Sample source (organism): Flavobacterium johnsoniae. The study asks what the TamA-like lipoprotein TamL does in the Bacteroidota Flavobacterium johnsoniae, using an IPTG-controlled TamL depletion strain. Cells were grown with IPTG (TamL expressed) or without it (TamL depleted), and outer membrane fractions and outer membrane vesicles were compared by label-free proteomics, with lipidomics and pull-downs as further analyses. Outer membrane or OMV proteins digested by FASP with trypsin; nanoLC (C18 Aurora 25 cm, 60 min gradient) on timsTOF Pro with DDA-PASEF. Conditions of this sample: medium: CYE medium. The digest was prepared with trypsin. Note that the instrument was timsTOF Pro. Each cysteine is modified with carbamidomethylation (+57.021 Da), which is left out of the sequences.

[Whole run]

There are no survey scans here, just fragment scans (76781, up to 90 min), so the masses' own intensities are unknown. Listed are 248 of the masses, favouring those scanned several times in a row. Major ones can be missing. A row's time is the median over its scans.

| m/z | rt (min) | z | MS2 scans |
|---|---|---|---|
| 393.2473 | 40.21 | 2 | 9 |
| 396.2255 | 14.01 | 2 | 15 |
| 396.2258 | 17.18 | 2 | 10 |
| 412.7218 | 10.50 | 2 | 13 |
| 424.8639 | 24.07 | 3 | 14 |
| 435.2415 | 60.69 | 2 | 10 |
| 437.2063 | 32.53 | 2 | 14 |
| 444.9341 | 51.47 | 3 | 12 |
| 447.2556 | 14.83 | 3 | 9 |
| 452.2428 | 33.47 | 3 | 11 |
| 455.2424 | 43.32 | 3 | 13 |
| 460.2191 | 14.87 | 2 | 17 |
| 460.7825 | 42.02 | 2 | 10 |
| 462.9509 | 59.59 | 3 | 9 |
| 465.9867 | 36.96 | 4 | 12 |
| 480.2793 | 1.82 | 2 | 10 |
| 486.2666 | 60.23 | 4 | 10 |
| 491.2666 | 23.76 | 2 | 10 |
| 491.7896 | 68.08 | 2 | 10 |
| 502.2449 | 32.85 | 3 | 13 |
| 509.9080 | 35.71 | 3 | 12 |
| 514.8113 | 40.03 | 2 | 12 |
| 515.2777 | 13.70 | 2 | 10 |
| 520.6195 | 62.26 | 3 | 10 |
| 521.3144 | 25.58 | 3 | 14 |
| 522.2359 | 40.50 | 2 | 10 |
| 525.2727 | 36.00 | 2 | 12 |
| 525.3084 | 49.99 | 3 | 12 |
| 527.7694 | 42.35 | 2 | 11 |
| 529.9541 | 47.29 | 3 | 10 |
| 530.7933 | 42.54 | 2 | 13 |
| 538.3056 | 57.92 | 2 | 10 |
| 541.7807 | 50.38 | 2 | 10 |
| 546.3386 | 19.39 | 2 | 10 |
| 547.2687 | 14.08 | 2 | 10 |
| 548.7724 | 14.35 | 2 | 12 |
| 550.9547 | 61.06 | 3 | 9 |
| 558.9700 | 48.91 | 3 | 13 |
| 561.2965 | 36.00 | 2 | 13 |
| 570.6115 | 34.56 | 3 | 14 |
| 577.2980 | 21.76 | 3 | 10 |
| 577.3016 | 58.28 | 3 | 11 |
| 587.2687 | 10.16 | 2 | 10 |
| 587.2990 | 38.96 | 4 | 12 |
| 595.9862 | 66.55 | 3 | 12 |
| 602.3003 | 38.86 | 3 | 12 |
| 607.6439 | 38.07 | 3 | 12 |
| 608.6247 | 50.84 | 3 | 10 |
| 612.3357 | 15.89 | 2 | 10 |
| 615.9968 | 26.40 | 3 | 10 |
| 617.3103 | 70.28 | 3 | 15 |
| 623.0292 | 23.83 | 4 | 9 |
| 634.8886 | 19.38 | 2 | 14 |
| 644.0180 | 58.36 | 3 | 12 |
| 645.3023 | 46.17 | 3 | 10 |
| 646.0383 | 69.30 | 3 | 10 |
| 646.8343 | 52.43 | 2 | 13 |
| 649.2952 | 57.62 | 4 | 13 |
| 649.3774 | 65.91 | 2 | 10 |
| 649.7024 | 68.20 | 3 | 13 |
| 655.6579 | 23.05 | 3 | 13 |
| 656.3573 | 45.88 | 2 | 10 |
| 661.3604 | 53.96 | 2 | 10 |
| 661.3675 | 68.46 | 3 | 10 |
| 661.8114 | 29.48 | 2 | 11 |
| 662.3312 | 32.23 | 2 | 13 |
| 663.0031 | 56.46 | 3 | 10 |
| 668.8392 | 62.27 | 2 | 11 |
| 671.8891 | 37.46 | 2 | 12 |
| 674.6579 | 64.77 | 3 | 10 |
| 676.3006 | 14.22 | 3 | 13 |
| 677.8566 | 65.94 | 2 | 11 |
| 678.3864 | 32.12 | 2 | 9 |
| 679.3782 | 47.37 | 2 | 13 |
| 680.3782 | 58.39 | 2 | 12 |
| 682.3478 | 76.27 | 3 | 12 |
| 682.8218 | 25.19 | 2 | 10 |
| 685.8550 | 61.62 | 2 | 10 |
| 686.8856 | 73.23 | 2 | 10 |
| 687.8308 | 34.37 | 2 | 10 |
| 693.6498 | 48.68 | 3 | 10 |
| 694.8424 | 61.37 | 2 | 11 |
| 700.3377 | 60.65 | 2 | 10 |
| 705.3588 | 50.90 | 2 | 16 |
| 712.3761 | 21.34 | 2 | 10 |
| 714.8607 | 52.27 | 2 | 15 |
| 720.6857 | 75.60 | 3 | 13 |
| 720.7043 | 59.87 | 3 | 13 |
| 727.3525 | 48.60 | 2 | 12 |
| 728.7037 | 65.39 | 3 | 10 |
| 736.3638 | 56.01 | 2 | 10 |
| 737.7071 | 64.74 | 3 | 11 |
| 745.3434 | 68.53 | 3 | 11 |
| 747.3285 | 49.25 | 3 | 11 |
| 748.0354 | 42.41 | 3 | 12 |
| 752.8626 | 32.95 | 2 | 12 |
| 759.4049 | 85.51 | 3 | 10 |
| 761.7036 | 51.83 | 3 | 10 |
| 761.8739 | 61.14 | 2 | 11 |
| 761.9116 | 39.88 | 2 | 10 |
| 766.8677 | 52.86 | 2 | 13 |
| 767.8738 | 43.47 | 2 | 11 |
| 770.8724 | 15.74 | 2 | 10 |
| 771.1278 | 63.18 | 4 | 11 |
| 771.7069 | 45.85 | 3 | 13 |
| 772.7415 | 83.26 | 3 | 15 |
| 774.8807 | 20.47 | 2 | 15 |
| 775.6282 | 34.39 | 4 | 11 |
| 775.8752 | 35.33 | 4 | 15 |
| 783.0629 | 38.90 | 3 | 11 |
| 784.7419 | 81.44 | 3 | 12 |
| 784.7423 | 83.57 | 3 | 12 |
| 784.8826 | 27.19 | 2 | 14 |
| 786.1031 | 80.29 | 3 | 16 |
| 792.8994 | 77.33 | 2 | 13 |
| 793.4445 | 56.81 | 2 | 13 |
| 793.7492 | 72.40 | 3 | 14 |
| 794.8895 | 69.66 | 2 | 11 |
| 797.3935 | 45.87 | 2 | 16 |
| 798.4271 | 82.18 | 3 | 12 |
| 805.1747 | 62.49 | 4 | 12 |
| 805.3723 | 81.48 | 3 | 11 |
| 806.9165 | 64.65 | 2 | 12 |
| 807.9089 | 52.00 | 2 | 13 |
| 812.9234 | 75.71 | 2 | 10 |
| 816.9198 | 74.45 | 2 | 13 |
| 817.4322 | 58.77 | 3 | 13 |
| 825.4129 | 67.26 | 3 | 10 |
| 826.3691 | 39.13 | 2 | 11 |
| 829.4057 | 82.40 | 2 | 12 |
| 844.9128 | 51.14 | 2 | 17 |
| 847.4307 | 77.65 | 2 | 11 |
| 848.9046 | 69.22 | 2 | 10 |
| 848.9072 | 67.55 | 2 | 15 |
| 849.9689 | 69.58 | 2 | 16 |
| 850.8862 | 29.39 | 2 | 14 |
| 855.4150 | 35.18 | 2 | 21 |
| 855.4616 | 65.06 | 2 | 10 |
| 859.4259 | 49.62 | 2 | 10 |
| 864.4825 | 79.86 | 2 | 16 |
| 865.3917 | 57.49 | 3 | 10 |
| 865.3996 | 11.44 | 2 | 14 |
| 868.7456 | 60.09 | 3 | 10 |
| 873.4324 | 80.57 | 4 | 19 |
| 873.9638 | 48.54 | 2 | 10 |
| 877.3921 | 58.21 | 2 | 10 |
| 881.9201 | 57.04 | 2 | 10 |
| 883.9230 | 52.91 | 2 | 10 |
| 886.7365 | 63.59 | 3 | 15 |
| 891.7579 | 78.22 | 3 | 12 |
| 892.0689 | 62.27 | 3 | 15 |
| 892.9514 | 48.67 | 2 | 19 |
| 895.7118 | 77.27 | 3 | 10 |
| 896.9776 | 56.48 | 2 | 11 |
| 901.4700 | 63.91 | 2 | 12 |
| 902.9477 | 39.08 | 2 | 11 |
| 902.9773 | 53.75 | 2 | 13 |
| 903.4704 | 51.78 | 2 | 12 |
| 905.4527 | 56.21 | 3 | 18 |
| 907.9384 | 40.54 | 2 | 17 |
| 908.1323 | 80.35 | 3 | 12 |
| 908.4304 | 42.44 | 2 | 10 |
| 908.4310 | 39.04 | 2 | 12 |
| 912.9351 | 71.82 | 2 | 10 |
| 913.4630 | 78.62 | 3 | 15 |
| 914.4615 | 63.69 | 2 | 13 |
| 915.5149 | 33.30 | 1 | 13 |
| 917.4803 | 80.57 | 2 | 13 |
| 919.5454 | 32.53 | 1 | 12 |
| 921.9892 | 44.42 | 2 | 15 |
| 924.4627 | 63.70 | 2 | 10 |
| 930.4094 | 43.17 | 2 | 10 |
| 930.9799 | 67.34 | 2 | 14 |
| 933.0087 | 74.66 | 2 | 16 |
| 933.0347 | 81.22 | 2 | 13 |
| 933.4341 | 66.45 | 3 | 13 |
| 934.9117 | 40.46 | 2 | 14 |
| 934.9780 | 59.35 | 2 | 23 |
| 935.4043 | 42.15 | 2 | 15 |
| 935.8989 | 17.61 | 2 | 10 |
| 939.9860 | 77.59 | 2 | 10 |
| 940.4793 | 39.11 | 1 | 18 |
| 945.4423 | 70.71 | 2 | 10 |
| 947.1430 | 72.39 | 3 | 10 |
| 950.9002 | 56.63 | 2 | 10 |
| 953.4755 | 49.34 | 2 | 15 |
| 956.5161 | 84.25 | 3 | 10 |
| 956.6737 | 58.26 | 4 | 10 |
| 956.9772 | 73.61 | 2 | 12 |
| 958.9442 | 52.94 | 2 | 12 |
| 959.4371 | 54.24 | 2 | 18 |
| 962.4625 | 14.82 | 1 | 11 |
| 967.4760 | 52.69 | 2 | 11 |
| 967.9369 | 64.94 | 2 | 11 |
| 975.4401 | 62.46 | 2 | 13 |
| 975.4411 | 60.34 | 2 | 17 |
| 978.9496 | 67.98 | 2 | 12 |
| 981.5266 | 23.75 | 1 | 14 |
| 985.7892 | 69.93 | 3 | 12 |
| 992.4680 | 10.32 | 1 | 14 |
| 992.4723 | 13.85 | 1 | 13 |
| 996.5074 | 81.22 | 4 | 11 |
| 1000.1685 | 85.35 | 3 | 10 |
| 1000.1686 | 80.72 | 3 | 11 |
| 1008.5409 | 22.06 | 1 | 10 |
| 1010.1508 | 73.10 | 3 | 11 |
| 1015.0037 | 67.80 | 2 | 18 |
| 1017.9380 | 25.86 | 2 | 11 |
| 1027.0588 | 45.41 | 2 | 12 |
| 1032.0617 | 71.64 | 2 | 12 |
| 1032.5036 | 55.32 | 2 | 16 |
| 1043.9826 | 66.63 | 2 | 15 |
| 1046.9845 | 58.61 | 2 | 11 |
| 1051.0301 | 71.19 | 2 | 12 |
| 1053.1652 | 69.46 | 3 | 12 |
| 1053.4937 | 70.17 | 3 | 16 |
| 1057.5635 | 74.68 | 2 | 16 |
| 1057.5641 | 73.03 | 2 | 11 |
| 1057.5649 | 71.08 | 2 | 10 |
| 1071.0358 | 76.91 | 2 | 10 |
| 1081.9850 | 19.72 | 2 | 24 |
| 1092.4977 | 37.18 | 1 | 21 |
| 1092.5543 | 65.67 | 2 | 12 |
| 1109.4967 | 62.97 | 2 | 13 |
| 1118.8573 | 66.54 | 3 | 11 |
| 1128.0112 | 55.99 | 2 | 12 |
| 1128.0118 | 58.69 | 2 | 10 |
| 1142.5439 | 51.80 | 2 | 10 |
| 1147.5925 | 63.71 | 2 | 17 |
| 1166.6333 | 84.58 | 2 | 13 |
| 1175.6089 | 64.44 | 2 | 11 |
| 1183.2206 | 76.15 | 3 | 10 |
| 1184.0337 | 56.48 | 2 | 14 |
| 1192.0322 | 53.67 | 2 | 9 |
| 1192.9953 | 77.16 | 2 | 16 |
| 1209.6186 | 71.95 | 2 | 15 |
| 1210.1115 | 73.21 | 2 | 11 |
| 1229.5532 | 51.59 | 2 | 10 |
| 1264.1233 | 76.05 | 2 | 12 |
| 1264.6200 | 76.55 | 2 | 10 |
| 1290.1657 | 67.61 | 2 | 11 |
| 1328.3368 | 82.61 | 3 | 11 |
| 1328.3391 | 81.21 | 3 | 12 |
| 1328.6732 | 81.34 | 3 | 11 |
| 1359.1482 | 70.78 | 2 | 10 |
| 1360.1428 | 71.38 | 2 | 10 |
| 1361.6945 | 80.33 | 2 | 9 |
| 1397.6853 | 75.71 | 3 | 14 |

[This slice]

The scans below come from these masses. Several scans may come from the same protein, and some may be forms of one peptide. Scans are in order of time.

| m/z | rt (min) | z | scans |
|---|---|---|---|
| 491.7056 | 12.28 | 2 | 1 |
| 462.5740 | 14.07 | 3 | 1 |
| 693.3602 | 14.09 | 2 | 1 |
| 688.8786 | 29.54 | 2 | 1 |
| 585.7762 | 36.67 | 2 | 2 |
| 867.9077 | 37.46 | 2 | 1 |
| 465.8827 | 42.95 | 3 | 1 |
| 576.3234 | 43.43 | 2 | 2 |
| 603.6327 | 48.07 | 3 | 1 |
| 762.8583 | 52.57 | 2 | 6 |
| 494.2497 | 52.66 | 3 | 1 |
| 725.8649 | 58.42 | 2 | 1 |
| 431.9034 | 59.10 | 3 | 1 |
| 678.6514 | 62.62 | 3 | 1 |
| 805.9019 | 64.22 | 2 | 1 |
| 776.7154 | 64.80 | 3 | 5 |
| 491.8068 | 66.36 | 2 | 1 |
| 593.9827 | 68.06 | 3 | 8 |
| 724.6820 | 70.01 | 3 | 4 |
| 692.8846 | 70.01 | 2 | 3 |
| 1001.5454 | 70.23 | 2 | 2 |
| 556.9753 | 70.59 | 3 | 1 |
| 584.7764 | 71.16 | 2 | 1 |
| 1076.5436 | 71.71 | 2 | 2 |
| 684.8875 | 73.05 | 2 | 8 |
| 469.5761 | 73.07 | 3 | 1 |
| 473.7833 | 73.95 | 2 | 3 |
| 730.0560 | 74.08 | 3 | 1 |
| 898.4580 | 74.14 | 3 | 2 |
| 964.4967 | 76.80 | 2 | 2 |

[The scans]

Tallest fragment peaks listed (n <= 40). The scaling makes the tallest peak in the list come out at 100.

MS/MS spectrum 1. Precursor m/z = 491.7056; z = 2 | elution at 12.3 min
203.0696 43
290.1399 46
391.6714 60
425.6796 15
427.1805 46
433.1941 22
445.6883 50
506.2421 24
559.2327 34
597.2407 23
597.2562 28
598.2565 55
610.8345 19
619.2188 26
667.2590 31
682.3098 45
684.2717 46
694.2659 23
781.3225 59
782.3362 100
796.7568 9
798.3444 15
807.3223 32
Candidate: GGSPSCFDR
Match probability: 90%
Runners-up: -
Peak identities: 425.6796 is y7-H2O(2+) | 597.2407 is y4 | 667.2590 is y5-NH3 | 684.2717 is y5 | 781.3225 is y6

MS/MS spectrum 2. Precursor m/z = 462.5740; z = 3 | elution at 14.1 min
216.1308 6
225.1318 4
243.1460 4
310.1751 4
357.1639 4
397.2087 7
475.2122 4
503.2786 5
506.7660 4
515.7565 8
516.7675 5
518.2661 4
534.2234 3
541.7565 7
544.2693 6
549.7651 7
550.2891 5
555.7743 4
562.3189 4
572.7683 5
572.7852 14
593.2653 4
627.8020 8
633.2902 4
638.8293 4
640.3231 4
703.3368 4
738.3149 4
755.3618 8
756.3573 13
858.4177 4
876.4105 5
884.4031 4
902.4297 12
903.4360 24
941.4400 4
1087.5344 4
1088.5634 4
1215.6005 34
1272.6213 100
Candidate: IGAGGKFDKDSYK
Match probability: 99%
Runners-up: -
Peak identities: 243.1460 is int. GGK | 310.1751 is y2 | 397.2087 is y3 | 506.7660 is y8-H2O(2+) | 515.7565 is y8(2+) | 544.2693 is y9(2+) | 572.7852 is y10(2+) | 627.8020 is y12-H2O(2+) | 640.3231 is y5 | 755.3618 is y6 | 884.4031 is y7-H2O | 902.4297 is y7 | 1087.5344 is y9 | 1215.6005 is y11 | 1272.6213 is y12

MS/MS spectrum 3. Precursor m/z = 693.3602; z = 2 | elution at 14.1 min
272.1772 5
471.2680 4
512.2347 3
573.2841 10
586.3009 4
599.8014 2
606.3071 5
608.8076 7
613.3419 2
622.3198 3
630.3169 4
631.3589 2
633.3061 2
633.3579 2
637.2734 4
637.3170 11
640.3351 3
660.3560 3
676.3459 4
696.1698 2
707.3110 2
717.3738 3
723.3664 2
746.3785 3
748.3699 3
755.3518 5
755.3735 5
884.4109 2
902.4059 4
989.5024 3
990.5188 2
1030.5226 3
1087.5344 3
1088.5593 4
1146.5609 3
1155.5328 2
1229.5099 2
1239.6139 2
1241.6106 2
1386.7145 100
The same neutral mass as scan 2, at another charge and at about the same time. Recurring here: that scan's y5, y6 and y9.
Candidate: IGAGGKFDKDSYK
Match probability: 99%
Runners-up: -
Peak identities: 512.2347 is y4 | 599.8014 is y11-NH3(2+) | 613.3419 is b7-H2O | 622.3198 is y5-H2O | 631.3589 is b7 | 640.3351 is y5 | 746.3785 is b8 | 755.3518 is y6 | 884.4109 is y7-H2O | 989.5024 is b10 | 1030.5226 is y8 | 1087.5344 is y9 | 1239.6139 is b12

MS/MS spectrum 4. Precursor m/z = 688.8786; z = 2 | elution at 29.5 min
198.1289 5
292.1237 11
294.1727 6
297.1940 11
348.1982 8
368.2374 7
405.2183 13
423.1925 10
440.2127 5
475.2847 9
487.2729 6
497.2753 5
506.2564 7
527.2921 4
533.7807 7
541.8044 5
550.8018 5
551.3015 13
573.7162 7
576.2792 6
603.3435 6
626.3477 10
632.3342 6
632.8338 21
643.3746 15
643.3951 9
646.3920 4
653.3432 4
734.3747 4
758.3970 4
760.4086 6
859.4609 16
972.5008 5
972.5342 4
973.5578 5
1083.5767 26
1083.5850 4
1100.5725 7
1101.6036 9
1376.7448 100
Candidate: IYQITDPAKAEK
Match probability: 99%
Runners-up: -
Peak identities: 297.1940 is int. PAK | 405.2183 is b3 | 475.2847 is y4 | 497.2753 is int. PAKAE | 541.8044 is y10-H2O(2+) | 550.8018 is y10(2+) | 551.3015 is b10(2+) | 626.3477 is y6-NH3 | 632.3342 is y11(2+) | 643.3746 is y6 | 734.3747 is b6 | 758.3970 is y7 | 859.4609 is y8 | 972.5342 is y9 | 1083.5767 is y10-NH3 | 1083.5850 is b10-H2O | 1101.6036 is b10 | 1376.7448 is precursor

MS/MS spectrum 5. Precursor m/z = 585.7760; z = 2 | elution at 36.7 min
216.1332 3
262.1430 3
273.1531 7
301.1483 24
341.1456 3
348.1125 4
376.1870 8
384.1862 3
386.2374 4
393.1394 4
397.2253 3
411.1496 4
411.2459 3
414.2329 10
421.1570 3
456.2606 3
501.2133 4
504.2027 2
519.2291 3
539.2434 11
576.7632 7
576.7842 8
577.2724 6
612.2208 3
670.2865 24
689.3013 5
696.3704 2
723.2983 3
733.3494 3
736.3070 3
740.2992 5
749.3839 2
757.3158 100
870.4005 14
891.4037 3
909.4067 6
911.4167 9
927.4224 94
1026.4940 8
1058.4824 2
Candidate: SGVGISMYNDK
Match probability: 99%
Runners-up: -
Peak identities: 216.1332 is a3 | 262.1430 is y2 | 273.1531 is a4 | 301.1483 is b4 | 376.1870 is y3 | 386.2374 is a5 | 393.1394 is int. YND | 414.2329 is b5 | 539.2434 is y4 | 576.7632 is precursor-H2O(2+) | 670.2865 is y5 | 740.2992 is y6-NH3 | 757.3158 is y6 | 870.4005 is y7 | 891.4037 is b9-H2O | 909.4067 is b9 | 927.4224 is y8 | 1026.4940 is y9

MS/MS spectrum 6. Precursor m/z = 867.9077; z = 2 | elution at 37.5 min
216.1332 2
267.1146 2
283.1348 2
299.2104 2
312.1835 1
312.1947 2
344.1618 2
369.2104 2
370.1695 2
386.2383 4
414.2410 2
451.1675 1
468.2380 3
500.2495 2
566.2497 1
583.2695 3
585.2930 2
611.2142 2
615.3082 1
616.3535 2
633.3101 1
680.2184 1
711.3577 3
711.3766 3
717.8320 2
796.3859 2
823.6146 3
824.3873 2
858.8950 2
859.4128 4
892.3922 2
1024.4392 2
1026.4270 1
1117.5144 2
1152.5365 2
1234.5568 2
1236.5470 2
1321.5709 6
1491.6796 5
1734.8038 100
Candidate: SGVGISMYNDKN(deam)GYTK
Match probability: 95%
Runners-up: -
Peak identities: 216.1332 is a3 | 566.2497 is y5-NH3 | 583.2695 is y5 | 717.8320 is y12(2+) | 824.3873 is y15(2+) | 858.8950 is precursor-H2O(2+) | 892.3922 is b9-NH3 | 1024.4392 is b10 | 1152.5365 is b11 | 1321.5709 is y11 | 1491.6796 is y13 | 1734.8038 is precursor

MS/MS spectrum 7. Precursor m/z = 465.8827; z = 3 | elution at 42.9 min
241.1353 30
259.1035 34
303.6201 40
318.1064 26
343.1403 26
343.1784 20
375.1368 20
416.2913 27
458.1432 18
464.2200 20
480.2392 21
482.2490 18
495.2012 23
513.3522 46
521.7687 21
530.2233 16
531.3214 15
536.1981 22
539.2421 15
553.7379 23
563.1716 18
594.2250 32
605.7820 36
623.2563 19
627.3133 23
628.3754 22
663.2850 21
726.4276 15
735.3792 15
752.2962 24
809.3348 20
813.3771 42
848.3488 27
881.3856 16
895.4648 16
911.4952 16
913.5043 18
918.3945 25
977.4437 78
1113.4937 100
Candidate: ANPHYGEFDAFK
Match probability: 90%
Runners-up: -
Peak identities: 480.2392 is y4 | 605.7820 is y10(2+) | 623.2563 is b6-NH3 | 627.3133 is y5 | 752.2962 is b7-NH3 | 813.3771 is y7 | 1113.4937 is y9

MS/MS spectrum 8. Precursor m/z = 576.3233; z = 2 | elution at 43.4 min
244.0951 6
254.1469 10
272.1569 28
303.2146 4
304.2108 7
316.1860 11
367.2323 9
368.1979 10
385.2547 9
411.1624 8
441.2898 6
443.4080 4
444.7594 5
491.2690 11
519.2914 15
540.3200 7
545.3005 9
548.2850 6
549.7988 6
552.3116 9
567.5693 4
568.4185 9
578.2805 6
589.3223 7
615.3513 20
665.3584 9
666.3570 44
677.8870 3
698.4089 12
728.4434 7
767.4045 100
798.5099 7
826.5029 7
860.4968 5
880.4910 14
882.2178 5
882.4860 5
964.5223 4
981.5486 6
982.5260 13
Candidate: GITITFTDKR
Match probability: 99%
Runners-up: -
Peak identities: 254.1469 is b3-H2O | 272.1569 is b3 | 303.2146 is y2 | 316.1860 is int. TIT | 367.2323 is b4-H2O | 491.2690 is y8(2+) | 519.2914 is y4 | 615.3513 is b6-H2O | 666.3570 is y5 | 767.4045 is y6 | 880.4910 is y7 | 964.5223 is y8-NH3 | 981.5486 is y8

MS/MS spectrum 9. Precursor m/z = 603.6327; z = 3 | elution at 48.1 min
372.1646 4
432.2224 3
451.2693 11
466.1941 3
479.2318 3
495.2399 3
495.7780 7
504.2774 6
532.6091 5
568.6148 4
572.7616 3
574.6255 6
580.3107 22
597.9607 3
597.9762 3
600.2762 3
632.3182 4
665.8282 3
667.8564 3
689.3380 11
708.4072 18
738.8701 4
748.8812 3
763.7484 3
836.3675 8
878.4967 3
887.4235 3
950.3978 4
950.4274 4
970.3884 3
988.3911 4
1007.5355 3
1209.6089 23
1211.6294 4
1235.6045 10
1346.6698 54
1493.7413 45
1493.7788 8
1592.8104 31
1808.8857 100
Candidate: SEVFHSDEGLKEYIR
Match probability: 99%
Runners-up: -
Peak identities: 451.2693 is y3 | 466.1941 is b8(2+) | 504.2774 is y8(2+) | 574.6255 is y14(3+) | 580.3107 is y4 | 597.9607 is precursor-NH3(3+) | 600.2762 is b5 | 708.4072 is y5 | 738.8701 is y12-NH3(2+) | 878.4967 is y7 | 970.3884 is b9-H2O | 988.3911 is b9 | 1007.5355 is y8 | 1209.6089 is y10 | 1346.6698 is y11 | 1493.7413 is y12 | 1592.8104 is y13 | 1808.8857 is precursor
Probably mixed in: WANM(ox)AWEQR, 2+, precursor 604.27. Ions: 372.1646 is b3 | 432.2224 is y3 | 689.3380 is y5 | 836.3675 is y6

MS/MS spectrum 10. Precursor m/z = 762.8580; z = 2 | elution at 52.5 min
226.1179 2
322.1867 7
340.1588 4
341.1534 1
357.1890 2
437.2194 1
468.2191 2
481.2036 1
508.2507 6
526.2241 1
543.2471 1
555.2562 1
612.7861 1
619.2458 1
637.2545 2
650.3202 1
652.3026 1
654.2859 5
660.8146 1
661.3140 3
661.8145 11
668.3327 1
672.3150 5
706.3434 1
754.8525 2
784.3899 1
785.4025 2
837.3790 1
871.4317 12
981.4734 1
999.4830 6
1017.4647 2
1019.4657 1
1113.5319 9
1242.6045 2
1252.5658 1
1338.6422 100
Candidate: DAPQNQSLYADFR
Match probability: 99%
Runners-up: -
Peak identities: 226.1179 is int. PQ | 322.1867 is y2 | 340.1588 is int. PQN | 437.2194 is y3 | 468.2191 is int. PQNQ | 508.2507 is y4 | 526.2241 is b5 | 612.7861 is y10-NH3(2+) | 637.2545 is b6-NH3 | 654.2859 is b6 | 660.8146 is y11-H2O(2+) | 661.3140 is y11-NH3(2+) | 668.3327 is int. PQNQSL | 784.3899 is y6 | 837.3790 is b8-NH3 | 871.4317 is y7 | 981.4734 is y8-H2O | 999.4830 is y8 | 1017.4647 is b9 | 1113.5319 is y9 | 1338.6422 is y11

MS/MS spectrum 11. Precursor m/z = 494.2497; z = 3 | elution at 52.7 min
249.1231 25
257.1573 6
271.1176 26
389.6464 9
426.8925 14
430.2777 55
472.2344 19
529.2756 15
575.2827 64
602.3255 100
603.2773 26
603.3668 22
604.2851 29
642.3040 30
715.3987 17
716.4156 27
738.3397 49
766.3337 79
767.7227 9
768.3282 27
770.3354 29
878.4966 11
Candidate: MRPSMYIGDVGVR
Match probability: 99%
Runners-up: -
Peak identities: 257.1573 is y2-NH3 | 430.2777 is y4 | 472.2344 is b4 | 575.2827 is a5 | 602.3255 is y6 | 603.2773 is b5 | 604.2851 is b11(2+) | 738.3397 is a6 | 766.3337 is b6

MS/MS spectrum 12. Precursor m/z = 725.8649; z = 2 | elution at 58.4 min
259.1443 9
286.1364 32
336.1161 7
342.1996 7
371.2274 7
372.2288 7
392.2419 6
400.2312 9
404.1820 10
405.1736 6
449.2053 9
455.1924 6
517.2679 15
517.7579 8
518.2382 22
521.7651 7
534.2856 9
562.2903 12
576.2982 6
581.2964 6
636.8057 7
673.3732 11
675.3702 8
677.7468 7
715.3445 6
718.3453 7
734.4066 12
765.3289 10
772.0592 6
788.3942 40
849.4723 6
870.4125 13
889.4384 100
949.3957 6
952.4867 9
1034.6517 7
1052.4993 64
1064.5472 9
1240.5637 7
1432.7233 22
Candidate: GDLLYTN(deam)GNDVIR
Match probability: 85%
Runners-up: -
Peak identities: 286.1364 is b3 | 517.7579 is y9-H2O(2+) | 518.2382 is y9-NH3(2+) | 562.2903 is b5 | 673.3732 is y6 | 788.3942 is y7 | 889.4384 is y8 | 1052.4993 is y9

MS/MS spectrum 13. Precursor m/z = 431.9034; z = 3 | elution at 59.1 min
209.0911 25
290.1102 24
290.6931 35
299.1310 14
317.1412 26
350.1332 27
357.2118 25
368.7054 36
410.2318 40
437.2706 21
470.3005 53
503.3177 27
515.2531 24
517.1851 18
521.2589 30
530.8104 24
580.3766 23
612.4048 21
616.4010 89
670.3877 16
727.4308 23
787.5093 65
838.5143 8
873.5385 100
Candidate: YADASGLLDKLK
Match probability: 90%
Runners-up: -
Peak identities: 350.1332 is b3 | 357.2118 is int. LDK | 437.2706 is y8(2+) | 503.3177 is y4 | 616.4010 is y5 | 873.5385 is y8

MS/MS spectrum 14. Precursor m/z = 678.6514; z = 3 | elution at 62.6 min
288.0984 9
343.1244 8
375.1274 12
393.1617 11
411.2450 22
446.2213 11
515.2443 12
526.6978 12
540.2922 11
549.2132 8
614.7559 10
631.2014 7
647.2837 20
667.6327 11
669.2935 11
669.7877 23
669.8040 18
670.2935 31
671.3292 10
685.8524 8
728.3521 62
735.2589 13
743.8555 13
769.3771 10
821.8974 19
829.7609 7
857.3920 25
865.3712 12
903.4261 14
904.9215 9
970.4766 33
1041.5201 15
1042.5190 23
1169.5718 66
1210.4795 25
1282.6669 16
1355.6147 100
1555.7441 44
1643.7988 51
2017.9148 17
Candidate: NNYSADSIQALEGMEHVR
Match probability: 99%
Runners-up: -
Peak identities: 375.1274 is b3-NH3 | 411.2450 is y3 | 540.2922 is y4 | 671.3292 is y5 | 728.3521 is y6 | 735.2589 is b7-NH3 | 769.3771 is y14-H2O(2+) | 821.8974 is y15(2+) | 857.3920 is y7 | 865.3712 is b8 | 903.4261 is y16(2+) | 970.4766 is y8 | 1041.5201 is y9 | 1169.5718 is y10 | 1282.6669 is y11 | 1555.7441 is y14

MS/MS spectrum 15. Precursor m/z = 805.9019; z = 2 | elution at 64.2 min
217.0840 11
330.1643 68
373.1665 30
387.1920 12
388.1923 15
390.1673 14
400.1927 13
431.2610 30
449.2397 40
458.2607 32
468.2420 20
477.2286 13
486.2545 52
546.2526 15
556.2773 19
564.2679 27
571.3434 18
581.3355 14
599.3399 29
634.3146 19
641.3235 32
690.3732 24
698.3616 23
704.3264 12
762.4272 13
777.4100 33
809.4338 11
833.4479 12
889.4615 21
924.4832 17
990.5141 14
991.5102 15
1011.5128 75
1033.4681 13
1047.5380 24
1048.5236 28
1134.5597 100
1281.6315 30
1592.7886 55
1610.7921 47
Candidate: SELFSGTEDTINLGK
Match probability: 99%
Runners-up: -
Peak identities: 217.0840 is b2 | 330.1643 is b3 | 431.2610 is y4 | 449.2397 is a4 | 477.2286 is b4 | 546.2526 is b5-H2O | 564.2679 is b5 | 641.3235 is y12(2+) | 704.3264 is b7-H2O | 889.4615 is y8 | 990.5141 is y9 | 1047.5380 is y10 | 1134.5597 is y11 | 1281.6315 is y12 | 1610.7921 is precursor
Probably mixed in: LSADVISFSAAQSSVK, 2+, precursor 805.42. Ions: 486.2545 is b5 | 599.3399 is b6 | 690.3732 is y7 | 777.4100 is y8 | 924.4832 is y9 | 991.5102 is b10 | 1011.5128 is y10

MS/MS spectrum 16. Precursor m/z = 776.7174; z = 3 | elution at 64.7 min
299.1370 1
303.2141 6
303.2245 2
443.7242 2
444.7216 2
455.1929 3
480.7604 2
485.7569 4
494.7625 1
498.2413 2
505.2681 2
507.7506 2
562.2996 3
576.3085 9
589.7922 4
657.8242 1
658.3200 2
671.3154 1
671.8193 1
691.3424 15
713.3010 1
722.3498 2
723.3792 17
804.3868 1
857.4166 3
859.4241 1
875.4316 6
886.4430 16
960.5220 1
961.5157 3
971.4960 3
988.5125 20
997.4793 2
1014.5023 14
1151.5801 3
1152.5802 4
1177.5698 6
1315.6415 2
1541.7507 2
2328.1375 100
Candidate: RIEYEPSIYYQYFASDKR
Match probability: 99%
Runners-up: -
Peak identities: 303.2141 is y2 | 443.7242 is y7(2+) | 455.1929 is int. YYQ | 485.7569 is b8-H2O(2+) | 494.7625 is b8(2+) | 505.2681 is y4 | 507.7506 is y8(2+) | 562.2996 is b4 | 576.3085 is y5 | 657.8242 is b10(2+) | 658.3200 is b10(2+) M+1 | 691.3424 is b5 | 723.3792 is y6 | 857.4166 is b7-H2O | 875.4316 is b7 | 886.4430 is y7 | 960.5220 is a8 | 971.4960 is b8-NH3 | 988.5125 is b8 | 997.4793 is y8-NH3 | 1014.5023 is y8 | 1151.5801 is b9 | 1152.5802 is b9 M+1 | 1177.5698 is y9 | 2328.1375 is precursor

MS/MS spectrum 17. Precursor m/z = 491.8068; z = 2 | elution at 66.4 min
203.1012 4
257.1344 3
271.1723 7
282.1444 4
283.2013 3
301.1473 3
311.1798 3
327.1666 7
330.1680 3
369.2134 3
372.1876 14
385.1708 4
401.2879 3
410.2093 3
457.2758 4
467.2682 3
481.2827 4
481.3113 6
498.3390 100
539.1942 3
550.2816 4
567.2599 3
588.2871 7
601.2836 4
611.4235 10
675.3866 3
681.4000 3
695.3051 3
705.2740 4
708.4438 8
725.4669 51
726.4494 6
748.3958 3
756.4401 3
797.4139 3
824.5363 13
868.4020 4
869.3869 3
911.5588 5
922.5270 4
Candidate: ASVNIPLLR
Match probability: 99%
Runners-up: -
Peak identities: 372.1876 is b4 | 401.2879 is y3 | 481.3113 is y4-NH3 | 498.3390 is y4 | 611.4235 is y5 | 708.4438 is y6-NH3 | 725.4669 is y6 | 824.5363 is y7 | 911.5588 is y8

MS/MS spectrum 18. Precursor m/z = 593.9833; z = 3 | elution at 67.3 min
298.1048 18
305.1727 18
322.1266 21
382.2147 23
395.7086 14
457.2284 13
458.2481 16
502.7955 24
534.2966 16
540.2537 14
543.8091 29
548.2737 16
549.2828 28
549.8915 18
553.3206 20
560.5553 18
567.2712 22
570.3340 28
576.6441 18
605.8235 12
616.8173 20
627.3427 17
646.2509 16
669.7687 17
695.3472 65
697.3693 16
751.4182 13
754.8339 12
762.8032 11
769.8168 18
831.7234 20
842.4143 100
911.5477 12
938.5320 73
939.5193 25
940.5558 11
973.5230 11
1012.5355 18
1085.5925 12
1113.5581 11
Candidate: KKDPTPTGLFFTNWK
Match probability: 90%
Runners-up: -
Peak identities: 534.2966 is b10-H2O(2+) | 548.2737 is y4 | 570.3340 is b5 | 605.8235 is y10(2+) | 695.3472 is y5 | 842.4143 is y6 | 938.5320 is b9 | 1012.5355 is y8 | 1085.5925 is b10 | 1113.5581 is y9

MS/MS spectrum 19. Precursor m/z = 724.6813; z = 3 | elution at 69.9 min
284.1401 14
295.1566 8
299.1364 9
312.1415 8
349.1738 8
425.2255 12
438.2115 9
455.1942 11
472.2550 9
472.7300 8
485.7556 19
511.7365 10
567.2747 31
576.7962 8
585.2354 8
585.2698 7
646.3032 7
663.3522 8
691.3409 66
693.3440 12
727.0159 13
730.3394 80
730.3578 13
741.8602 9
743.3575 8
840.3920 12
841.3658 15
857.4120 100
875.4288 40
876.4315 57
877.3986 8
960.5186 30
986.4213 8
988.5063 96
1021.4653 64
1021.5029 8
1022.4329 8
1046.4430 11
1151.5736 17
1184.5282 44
Compared with scan 16, the neutral mass is about 156.11 Da lighter. Recurring here: scan 16's b5, b7, b8 and b9. Shifted by that mass: that scan's y6 to 567.2747 (y5 here), y7 to 730.3394 (y6 here), y9 to 1021.4653 (y8 here).
Candidate: RIEYEPSIYYQYFASDK
Match probability: 90%
Runners-up: -
Peak identities: 284.1401 is y5(2+) | 349.1738 is y3 | 438.2115 is b7(2+) | 455.1942 is int. YYQ | 485.7556 is b8-H2O(2+) | 567.2747 is y5 | 691.3409 is b5 | 730.3394 is y6 | 840.3920 is y7-H2O | 841.3658 is y7-NH3 | 857.4120 is b7-H2O | 875.4288 is b7 | 960.5186 is a8 | 988.5063 is b8 | 1021.4653 is y8 | 1151.5736 is b9 | 1184.5282 is y9

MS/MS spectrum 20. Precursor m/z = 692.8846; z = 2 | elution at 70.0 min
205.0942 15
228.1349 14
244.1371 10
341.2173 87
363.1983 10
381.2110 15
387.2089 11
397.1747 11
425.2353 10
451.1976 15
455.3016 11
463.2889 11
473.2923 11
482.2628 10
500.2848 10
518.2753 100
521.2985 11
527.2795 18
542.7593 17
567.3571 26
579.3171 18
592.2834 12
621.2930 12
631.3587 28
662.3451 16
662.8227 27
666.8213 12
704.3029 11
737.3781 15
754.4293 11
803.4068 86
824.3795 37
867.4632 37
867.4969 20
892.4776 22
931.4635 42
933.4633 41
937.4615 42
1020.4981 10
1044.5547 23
Candidate: LNLIQGDIPVM(ox)R
Match probability: 99%
Runners-up: -
Peak identities: 228.1349 is b2 | 341.2173 is b3 | 425.2353 is int. DIPV | 518.2753 is y4 | 567.3571 is y5-CH4SO | 579.3171 is y10(2+) | 631.3587 is y5 | 737.3781 is b7-NH3 | 803.4068 is y7 | 867.4632 is y8-CH4SO | 867.4969 is b8 | 931.4635 is y8 | 1044.5547 is y9

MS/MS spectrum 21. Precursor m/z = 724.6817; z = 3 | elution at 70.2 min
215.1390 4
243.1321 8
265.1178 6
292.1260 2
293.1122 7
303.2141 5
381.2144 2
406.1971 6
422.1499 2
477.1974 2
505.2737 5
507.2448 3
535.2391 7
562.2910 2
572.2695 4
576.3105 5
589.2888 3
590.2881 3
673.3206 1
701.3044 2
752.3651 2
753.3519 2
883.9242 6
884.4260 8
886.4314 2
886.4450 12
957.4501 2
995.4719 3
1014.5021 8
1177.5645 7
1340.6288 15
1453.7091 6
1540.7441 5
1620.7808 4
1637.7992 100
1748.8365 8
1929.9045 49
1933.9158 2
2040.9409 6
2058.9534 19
Compared with scan 16, this peptide measures about 156.11 Da lighter. The peaks in common include scan 16's y2, y4, y5, y7, y8 and y9. Shifted by that mass: scan 16's b4 to 406.1971 (b3 here), b5 to 535.2391 (b4 here), b9 to 995.4719 (b8 here).
Candidate: IEYEPSIYYQYFASDKR
Match probability: 99%
Runners-up: -
Peak identities: 215.1390 is a2 | 243.1321 is b2 | 265.1178 is int. EY-CO | 293.1122 is int. EY | 303.2141 is y2 | 406.1971 is b3 | 477.1974 is int. YEPS | 505.2737 is y4 | 507.2448 is a4 | 535.2391 is b4 | 576.3105 is y5 | 589.2888 is y9(2+) | 752.3651 is int. PSIYYQ | 883.9242 is y14(2+) | 884.4260 is y14(2+) M+1 | 886.4450 is y7 | 995.4719 is b8 | 1014.5021 is y8 | 1177.5645 is y9 | 1340.6288 is y10 | 1453.7091 is y11 | 1540.7441 is y12 | 1620.7808 is y13-NH3 | 1637.7992 is y13 | 1748.8365 is y14-H2O | 1929.9045 is y15 | 2040.9409 is y16-H2O | 2058.9534 is y16

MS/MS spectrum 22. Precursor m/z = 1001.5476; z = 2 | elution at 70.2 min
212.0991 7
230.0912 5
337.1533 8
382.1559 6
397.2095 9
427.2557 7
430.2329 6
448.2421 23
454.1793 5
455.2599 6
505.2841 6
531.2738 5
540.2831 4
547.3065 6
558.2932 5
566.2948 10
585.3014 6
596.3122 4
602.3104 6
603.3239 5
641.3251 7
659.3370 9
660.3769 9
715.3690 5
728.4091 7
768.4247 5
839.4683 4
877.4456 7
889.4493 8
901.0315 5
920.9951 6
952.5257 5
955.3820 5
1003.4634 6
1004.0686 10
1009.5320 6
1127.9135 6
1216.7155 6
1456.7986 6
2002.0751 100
Candidate: TAGTSLAGQTIGNGIIVDVSK
Match probability: 90%
Runners-up: -
Peak identities: 212.0991 is b3-H2O | 430.2329 is y4-H2O | 448.2421 is y4 | 531.2738 is b6 | 547.3065 is y5 | 602.3104 is b7 | 641.3251 is b8-H2O | 659.3370 is b8 | 2002.0751 is precursor

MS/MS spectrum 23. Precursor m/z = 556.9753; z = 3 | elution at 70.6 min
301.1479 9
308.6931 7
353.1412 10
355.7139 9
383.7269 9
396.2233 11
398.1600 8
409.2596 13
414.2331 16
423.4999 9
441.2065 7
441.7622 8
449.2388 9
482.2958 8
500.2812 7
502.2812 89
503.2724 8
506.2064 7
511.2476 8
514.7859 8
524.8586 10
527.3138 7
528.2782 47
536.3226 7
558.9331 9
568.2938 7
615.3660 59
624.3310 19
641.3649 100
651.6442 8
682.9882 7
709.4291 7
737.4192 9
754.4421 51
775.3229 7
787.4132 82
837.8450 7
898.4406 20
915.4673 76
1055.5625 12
Candidate: DGKLNLIQGDIPVMR
Match probability: 99%
Runners-up: -
Peak identities: 301.1479 is b3 | 396.2233 is b4-H2O | 414.2331 is b4 | 441.7622 is b8(2+) | 449.2388 is y8-H2O(2+) | 500.2812 is a5 | 502.2812 is y4 | 511.2476 is b5-NH3 | 514.7859 is y9(2+) | 528.2782 is b5 | 615.3660 is y5 | 624.3310 is b6-NH3 | 641.3649 is b6 | 737.4192 is b7-NH3 | 754.4421 is b7 | 787.4132 is y7 | 898.4406 is y8-NH3 | 915.4673 is y8

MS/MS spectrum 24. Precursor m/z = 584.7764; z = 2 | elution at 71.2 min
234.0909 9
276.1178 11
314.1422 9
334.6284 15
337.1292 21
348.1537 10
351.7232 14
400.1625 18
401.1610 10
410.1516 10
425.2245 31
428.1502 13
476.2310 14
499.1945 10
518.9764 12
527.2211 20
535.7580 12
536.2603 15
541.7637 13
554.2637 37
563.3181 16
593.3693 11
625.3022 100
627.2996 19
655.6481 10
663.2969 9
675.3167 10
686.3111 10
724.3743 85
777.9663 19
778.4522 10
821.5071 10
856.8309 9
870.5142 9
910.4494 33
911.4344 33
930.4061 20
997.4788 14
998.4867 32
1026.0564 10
Candidate: GNSWVAEFMK
Match probability: 99%
Runners-up: -
Peak identities: 348.1537 is int. AEF | 425.2245 is y3 | 428.1502 is b4-NH3 | 527.2211 is b5-NH3 | 536.2603 is y4-H2O | 554.2637 is y4 | 625.3022 is y5 | 724.3743 is y6 | 910.4494 is y7 | 997.4788 is y8

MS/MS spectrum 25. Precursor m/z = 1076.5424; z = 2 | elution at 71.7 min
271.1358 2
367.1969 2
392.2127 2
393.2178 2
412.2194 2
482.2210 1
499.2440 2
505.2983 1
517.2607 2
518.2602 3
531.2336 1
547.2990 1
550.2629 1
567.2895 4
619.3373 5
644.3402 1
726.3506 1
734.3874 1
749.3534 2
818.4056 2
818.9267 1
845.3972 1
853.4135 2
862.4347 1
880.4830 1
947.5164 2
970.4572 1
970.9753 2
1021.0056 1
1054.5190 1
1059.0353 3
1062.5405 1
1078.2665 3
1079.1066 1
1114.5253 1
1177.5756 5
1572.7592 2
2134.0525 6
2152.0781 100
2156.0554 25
Candidate: LTTNSPFTIDDSQLNITGSK
Match probability: 90%
Runners-up: -
Peak identities: 392.2127 is y4 | 412.2194 is b4-H2O | 499.2440 is b5-H2O | 505.2983 is y5 | 517.2607 is b5 | 619.3373 is y6 | 818.4056 is y15(2+) | 845.3972 is b8-NH3 | 853.4135 is y16-NH3(2+) | 862.4347 is b8 | 947.5164 is y9 | 1062.5405 is y10 | 1177.5756 is y11 | 2152.0781 is precursor

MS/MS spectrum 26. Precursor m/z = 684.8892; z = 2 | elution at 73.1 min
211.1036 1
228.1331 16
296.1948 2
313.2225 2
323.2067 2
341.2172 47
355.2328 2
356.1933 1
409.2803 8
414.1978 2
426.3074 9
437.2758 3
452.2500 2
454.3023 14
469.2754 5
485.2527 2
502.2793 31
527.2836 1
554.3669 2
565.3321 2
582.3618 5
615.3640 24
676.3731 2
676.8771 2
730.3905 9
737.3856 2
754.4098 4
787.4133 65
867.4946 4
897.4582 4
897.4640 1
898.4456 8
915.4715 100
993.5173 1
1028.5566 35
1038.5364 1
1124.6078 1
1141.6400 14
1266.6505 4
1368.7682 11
Relative to scan 20, the neutral mass is about 15.99 Da lighter. The peaks in common include that scan's b2, b3 and b8. Moved by the same mass: scan 20's y4 to 502.2793, y5 to 615.3640, y7 to 787.4133, y8 to 915.4715, y9 to 1028.5566.
Candidate: LNLIQGDIPVMR
Match probability: 99%
Runners-up: -
Peak identities: 228.1331 is b2 | 313.2225 is a3 | 323.2067 is b3-H2O | 341.2172 is b3 | 355.2328 is int. LIQ | 414.1978 is int. IQGD | 426.3074 is a4 | 437.2758 is b4-NH3 | 454.3023 is b4 | 469.2754 is int. NLIQ | 485.2527 is y4-NH3 | 502.2793 is y4 | 554.3669 is a5 | 565.3321 is b5-NH3 | 582.3618 is b5 | 615.3640 is y5 | 676.3731 is precursor-NH3(2+) | 676.8771 is precursor-NH3(2+) M+1 | 730.3905 is y6 | 737.3856 is b7-NH3 | 754.4098 is b7 | 787.4133 is y7 | 867.4946 is b8 | 897.4640 is y8-H2O | 898.4456 is y8-NH3 | 915.4715 is y8 | 1028.5566 is y9 | 1124.6078 is y10-NH3 | 1141.6400 is y10 | 1368.7682 is precursor

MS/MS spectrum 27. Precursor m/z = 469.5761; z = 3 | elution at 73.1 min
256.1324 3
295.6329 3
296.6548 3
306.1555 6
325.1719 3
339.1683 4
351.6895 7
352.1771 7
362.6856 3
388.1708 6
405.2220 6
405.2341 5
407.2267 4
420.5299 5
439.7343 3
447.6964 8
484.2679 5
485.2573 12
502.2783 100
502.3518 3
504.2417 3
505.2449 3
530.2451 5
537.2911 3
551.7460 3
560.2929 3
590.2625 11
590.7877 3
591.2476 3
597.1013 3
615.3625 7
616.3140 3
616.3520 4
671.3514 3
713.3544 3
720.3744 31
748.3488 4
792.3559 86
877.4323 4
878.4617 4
Candidate: LNLIQGDIPVMR and a calcium ion in place of two protons (+37.947 Da), position not fixed by the fragments
Match probability: 40%
Runners-up: -
Peak identities: 306.1555 is y2 | 405.2220 is y3 | 484.2679 is y4-H2O | 485.2573 is y4-NH3 | 502.2783 is y4 | 615.3625 is y5 | 792.3559 is b7

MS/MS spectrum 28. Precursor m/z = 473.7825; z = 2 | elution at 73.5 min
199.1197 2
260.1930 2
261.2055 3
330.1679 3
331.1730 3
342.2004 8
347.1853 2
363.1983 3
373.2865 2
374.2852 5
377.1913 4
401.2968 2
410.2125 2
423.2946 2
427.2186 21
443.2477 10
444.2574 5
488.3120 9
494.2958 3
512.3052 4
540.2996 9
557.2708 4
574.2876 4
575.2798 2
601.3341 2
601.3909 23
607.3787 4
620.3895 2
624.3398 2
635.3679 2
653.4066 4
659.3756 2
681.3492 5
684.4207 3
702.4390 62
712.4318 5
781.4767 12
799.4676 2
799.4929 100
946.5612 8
Candidate: FPTIDLLK
Match probability: 99%
Runners-up: -
Peak identities: 260.1930 is y2 | 330.1679 is int. TID | 342.2004 is int. IDL | 373.2865 is y3 | 427.2186 is int. PTID | 443.2477 is int. TIDL | 488.3120 is y4 | 540.2996 is int. PTIDL | 574.2876 is b5 | 601.3909 is y5 | 684.4207 is y6-H2O | 702.4390 is y6 | 781.4767 is y7-H2O | 799.4929 is y7 | 946.5612 is precursor

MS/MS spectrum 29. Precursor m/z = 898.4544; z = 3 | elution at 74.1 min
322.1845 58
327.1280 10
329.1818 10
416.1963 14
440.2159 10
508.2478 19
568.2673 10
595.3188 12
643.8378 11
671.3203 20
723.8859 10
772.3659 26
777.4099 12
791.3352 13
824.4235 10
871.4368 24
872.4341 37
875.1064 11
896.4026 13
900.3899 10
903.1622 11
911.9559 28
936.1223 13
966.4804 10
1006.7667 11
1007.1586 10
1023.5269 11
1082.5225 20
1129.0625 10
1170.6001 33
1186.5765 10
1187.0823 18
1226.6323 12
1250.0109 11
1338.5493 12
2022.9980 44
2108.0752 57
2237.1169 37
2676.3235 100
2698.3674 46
Candidate: AN(deam)GLTQWVGIKDAPQNQSLYADFR
Match probability: 85%
Runners-up: -
Peak identities: 322.1845 is y2 | 329.1818 is int. QSL | 440.2159 is b5-H2O | 508.2478 is y4 | 568.2673 is b6-H2O | 671.3203 is y5 | 772.3659 is b7 | 871.4368 is b8 | 911.9559 is b17(2+) | 1023.5269 is b10-H2O | 1129.0625 is b21(2+) | 1186.5765 is b22(2+) | 1187.0823 is b22(2+) M+1 | 2022.9980 is b19 | 2108.0752 is y18

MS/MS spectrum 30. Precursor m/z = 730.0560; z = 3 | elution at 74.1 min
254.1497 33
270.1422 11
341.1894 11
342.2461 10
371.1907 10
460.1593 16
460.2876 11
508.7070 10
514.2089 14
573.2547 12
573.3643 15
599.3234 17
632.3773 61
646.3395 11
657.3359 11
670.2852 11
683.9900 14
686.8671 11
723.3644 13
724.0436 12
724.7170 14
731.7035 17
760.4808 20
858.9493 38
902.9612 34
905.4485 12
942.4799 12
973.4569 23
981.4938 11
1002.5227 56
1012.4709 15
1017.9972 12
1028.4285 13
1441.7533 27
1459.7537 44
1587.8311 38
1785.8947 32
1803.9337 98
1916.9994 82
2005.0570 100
Candidate: ALSISENEIENEVKPFIQK
Match probability: 90%
Runners-up: -
Peak identities: 254.1497 is b3-H2O | 632.3773 is y5 | 724.0436 is precursor-H2O(3+) | 760.4808 is y6 | 858.9493 is y14(2+) | 1002.5227 is y17(2+) | 1587.8311 is y13 | 1785.8947 is y15-H2O | 1803.9337 is y15 | 1916.9994 is y16

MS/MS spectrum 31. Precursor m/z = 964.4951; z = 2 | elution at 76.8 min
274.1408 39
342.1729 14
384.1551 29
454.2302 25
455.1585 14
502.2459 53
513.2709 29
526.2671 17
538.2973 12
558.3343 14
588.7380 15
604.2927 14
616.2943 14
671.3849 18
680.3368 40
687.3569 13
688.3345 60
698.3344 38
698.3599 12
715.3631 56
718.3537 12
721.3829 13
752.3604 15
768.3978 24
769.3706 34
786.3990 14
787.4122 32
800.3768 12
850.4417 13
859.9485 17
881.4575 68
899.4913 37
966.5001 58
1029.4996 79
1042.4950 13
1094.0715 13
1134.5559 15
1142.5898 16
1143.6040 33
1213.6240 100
Candidate: TTALDNVALPMIYAGYSK
Match probability: 90%
Runners-up: -
Peak identities: 274.1408 is b3 | 454.2302 is y4 | 502.2459 is b5 | 616.2943 is b6 | 688.3345 is y6 | 698.3344 is b7-NH3 | 715.3631 is b7 | 768.3978 is b8-H2O | 769.3706 is b8-NH3 | 786.3990 is b8 | 881.4575 is b9-H2O | 899.4913 is b9 | 1029.4996 is y9 | 1142.5898 is y10 | 1213.6240 is y11

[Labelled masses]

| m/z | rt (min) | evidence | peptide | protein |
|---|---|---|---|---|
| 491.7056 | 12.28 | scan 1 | GGSPSCFDR | pfkA |
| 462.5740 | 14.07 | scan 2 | IGAGGKFDKDSYK | gyrB |
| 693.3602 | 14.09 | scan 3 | IGAGGKFDKDSYK | gyrB |
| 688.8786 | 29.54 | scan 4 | IYQITDPAKAEK | Protein involved in gliding motility SprE (A0A1M5HKA0) |
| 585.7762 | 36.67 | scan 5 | SGVGISMYNDK | Type IX secretion system membrane protein, PorP/SprF family (A0A1M5RI41) |
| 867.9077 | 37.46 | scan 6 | SGVGISMYNDKN(deam)GYTK | Type IX secretion system membrane protein, PorP/SprF family (A0A1M5RI41) |
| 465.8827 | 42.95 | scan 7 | ANPHYGEFDAFK | a variant or close relative of ABC transporter substrate-binding protein (A0A1J7BZB3) |
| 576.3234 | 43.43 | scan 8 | GITITFTDKR | gyrB |
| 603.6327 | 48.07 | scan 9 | SEVFHSDEGLKEYIR | gyrB |
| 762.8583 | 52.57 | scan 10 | DAPQNQSLYADFR | Type IX secretion system membrane protein, PorP/SprF family (A0A1M5RI41) |
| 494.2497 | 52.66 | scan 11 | MRPSMYIGDVGVR | gyrB |
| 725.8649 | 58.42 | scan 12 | GDLLYTN(deam)GNDVIR | DNA segregation ATPase FtsK/SpoIIIE, S-DNA-T family (A0A1M5Q2U8) |
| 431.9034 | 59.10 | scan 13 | YADASGLLDKLK | gyrB |
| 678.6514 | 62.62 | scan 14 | NNYSADSIQALEGMEHVR | gyrB |
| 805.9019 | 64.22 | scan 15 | SELFSGTEDTINLGK | D-lactate dehydrogenase (Cytochrome) (A5FAF2) |
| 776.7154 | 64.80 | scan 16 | RIEYEPSIYYQYFASDKR | Type IX secretion system membrane protein, PorP/SprF family (A0A1M5RI41) |
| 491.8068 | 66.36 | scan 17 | ASVNIPLLR | trpC |
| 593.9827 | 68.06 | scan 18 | KKDPTPTGLFFTNWK | Hypothetical lipoprotein (A5FHS8) |
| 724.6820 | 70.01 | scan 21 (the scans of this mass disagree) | IEYEPSIYYQYFASDKR | Type IX secretion system membrane protein, PorP/SprF family (A0A1M5RI41) |
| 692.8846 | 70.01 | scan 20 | LNLIQGDIPVM(ox)R | DUF306 domain-containing protein (A5FNB6) |
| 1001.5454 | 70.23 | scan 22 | TAGTSLAGQTIGNGIIVDVSK | D-lactate dehydrogenase (Cytochrome) (A5FAF2) |
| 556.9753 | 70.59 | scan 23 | DGKLNLIQGDIPVMR | DUF306 domain-containing protein (A5FNB6) |
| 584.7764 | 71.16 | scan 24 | GNSWVAEFMK | ABC transporter substrate-binding protein (A0A1J7BZB3) |
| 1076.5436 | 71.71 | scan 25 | LTTNSPFTIDDSQLNITGSK | aroA |
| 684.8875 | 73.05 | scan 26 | LNLIQGDIPVMR | DUF306 domain-containing protein (A5FNB6) |
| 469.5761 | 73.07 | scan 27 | LNLIQGDIPVMR plus a calcium ion in place of two protons (+37.947 Da), site not determined (only a guess) | DUF306 domain-containing protein (A5FNB6), if the peptide is right |
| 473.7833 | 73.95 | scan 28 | FPTIDLLK | DNA segregation ATPase FtsK/SpoIIIE, S-DNA-T family (A0A1M5Q2U8) |
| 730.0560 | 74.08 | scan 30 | ALSISENEIENEVKPFIQK | Hypothetical lipoprotein (A5FHS8) |
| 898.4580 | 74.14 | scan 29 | AN(deam)GLTQWVGIKDAPQNQSLYADFR | Type IX secretion system membrane protein, PorP/SprF family (A0A1M5RI41) |
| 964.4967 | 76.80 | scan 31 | TTALDNVALPMIYAGYSK | Macrolide ABC transporter ATP-binding protein (A0A1J7CDA8) |

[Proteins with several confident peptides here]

- Scans 2, 3, 8, 9, 11, 13 and 14: 6 peptides of DNA gyrase subunit B (gyrB, A0A1M7C1Y7). These scans cover residues 8-38, 102-114, 204-213, 223-237 and 306-317 of its 646 residues.
- Scans 5, 6, 10, 16, 19, 21 and 29: 7 peptides of Type IX secretion system membrane protein, PorP/SprF family (SAMN05444388_108157, A0A1M5RI41). These scans cover residues 80-103, 108-123 and 241-258 of its 352 residues.
- Scans 7 and 24: 2 peptides of ABC transporter substrate-binding protein (BKM63_01795, A0A1J7BZB3) or of its close relatives.
- Scans 12 and 28: 2 peptides of DNA segregation ATPase FtsK/SpoIIIE, S-DNA-T family (SAMN05444388_106152, A0A1M5Q2U8). These scans cover residues 328-335 and 681-693 of its 816 residues.
- Scans 15 and 22: 2 peptides of D-lactate dehydrogenase (Cytochrome) (Fjoh_4811, A5FAF2). These scans cover residues 69-89 and 238-252 of its 971 residues.
- Scans 18 and 30: 2 peptides of Hypothetical lipoprotein (Fjoh_2219, A5FHS8). These scans cover residues 151-165 and 263-281 of its 298 residues.
- Scans 20, 23 and 26: 2 peptides of DUF306 domain-containing protein (Fjoh_0275, A5FNB6). These scans cover residues 124-138 of its 145 residues. Scan 27 may belong here too.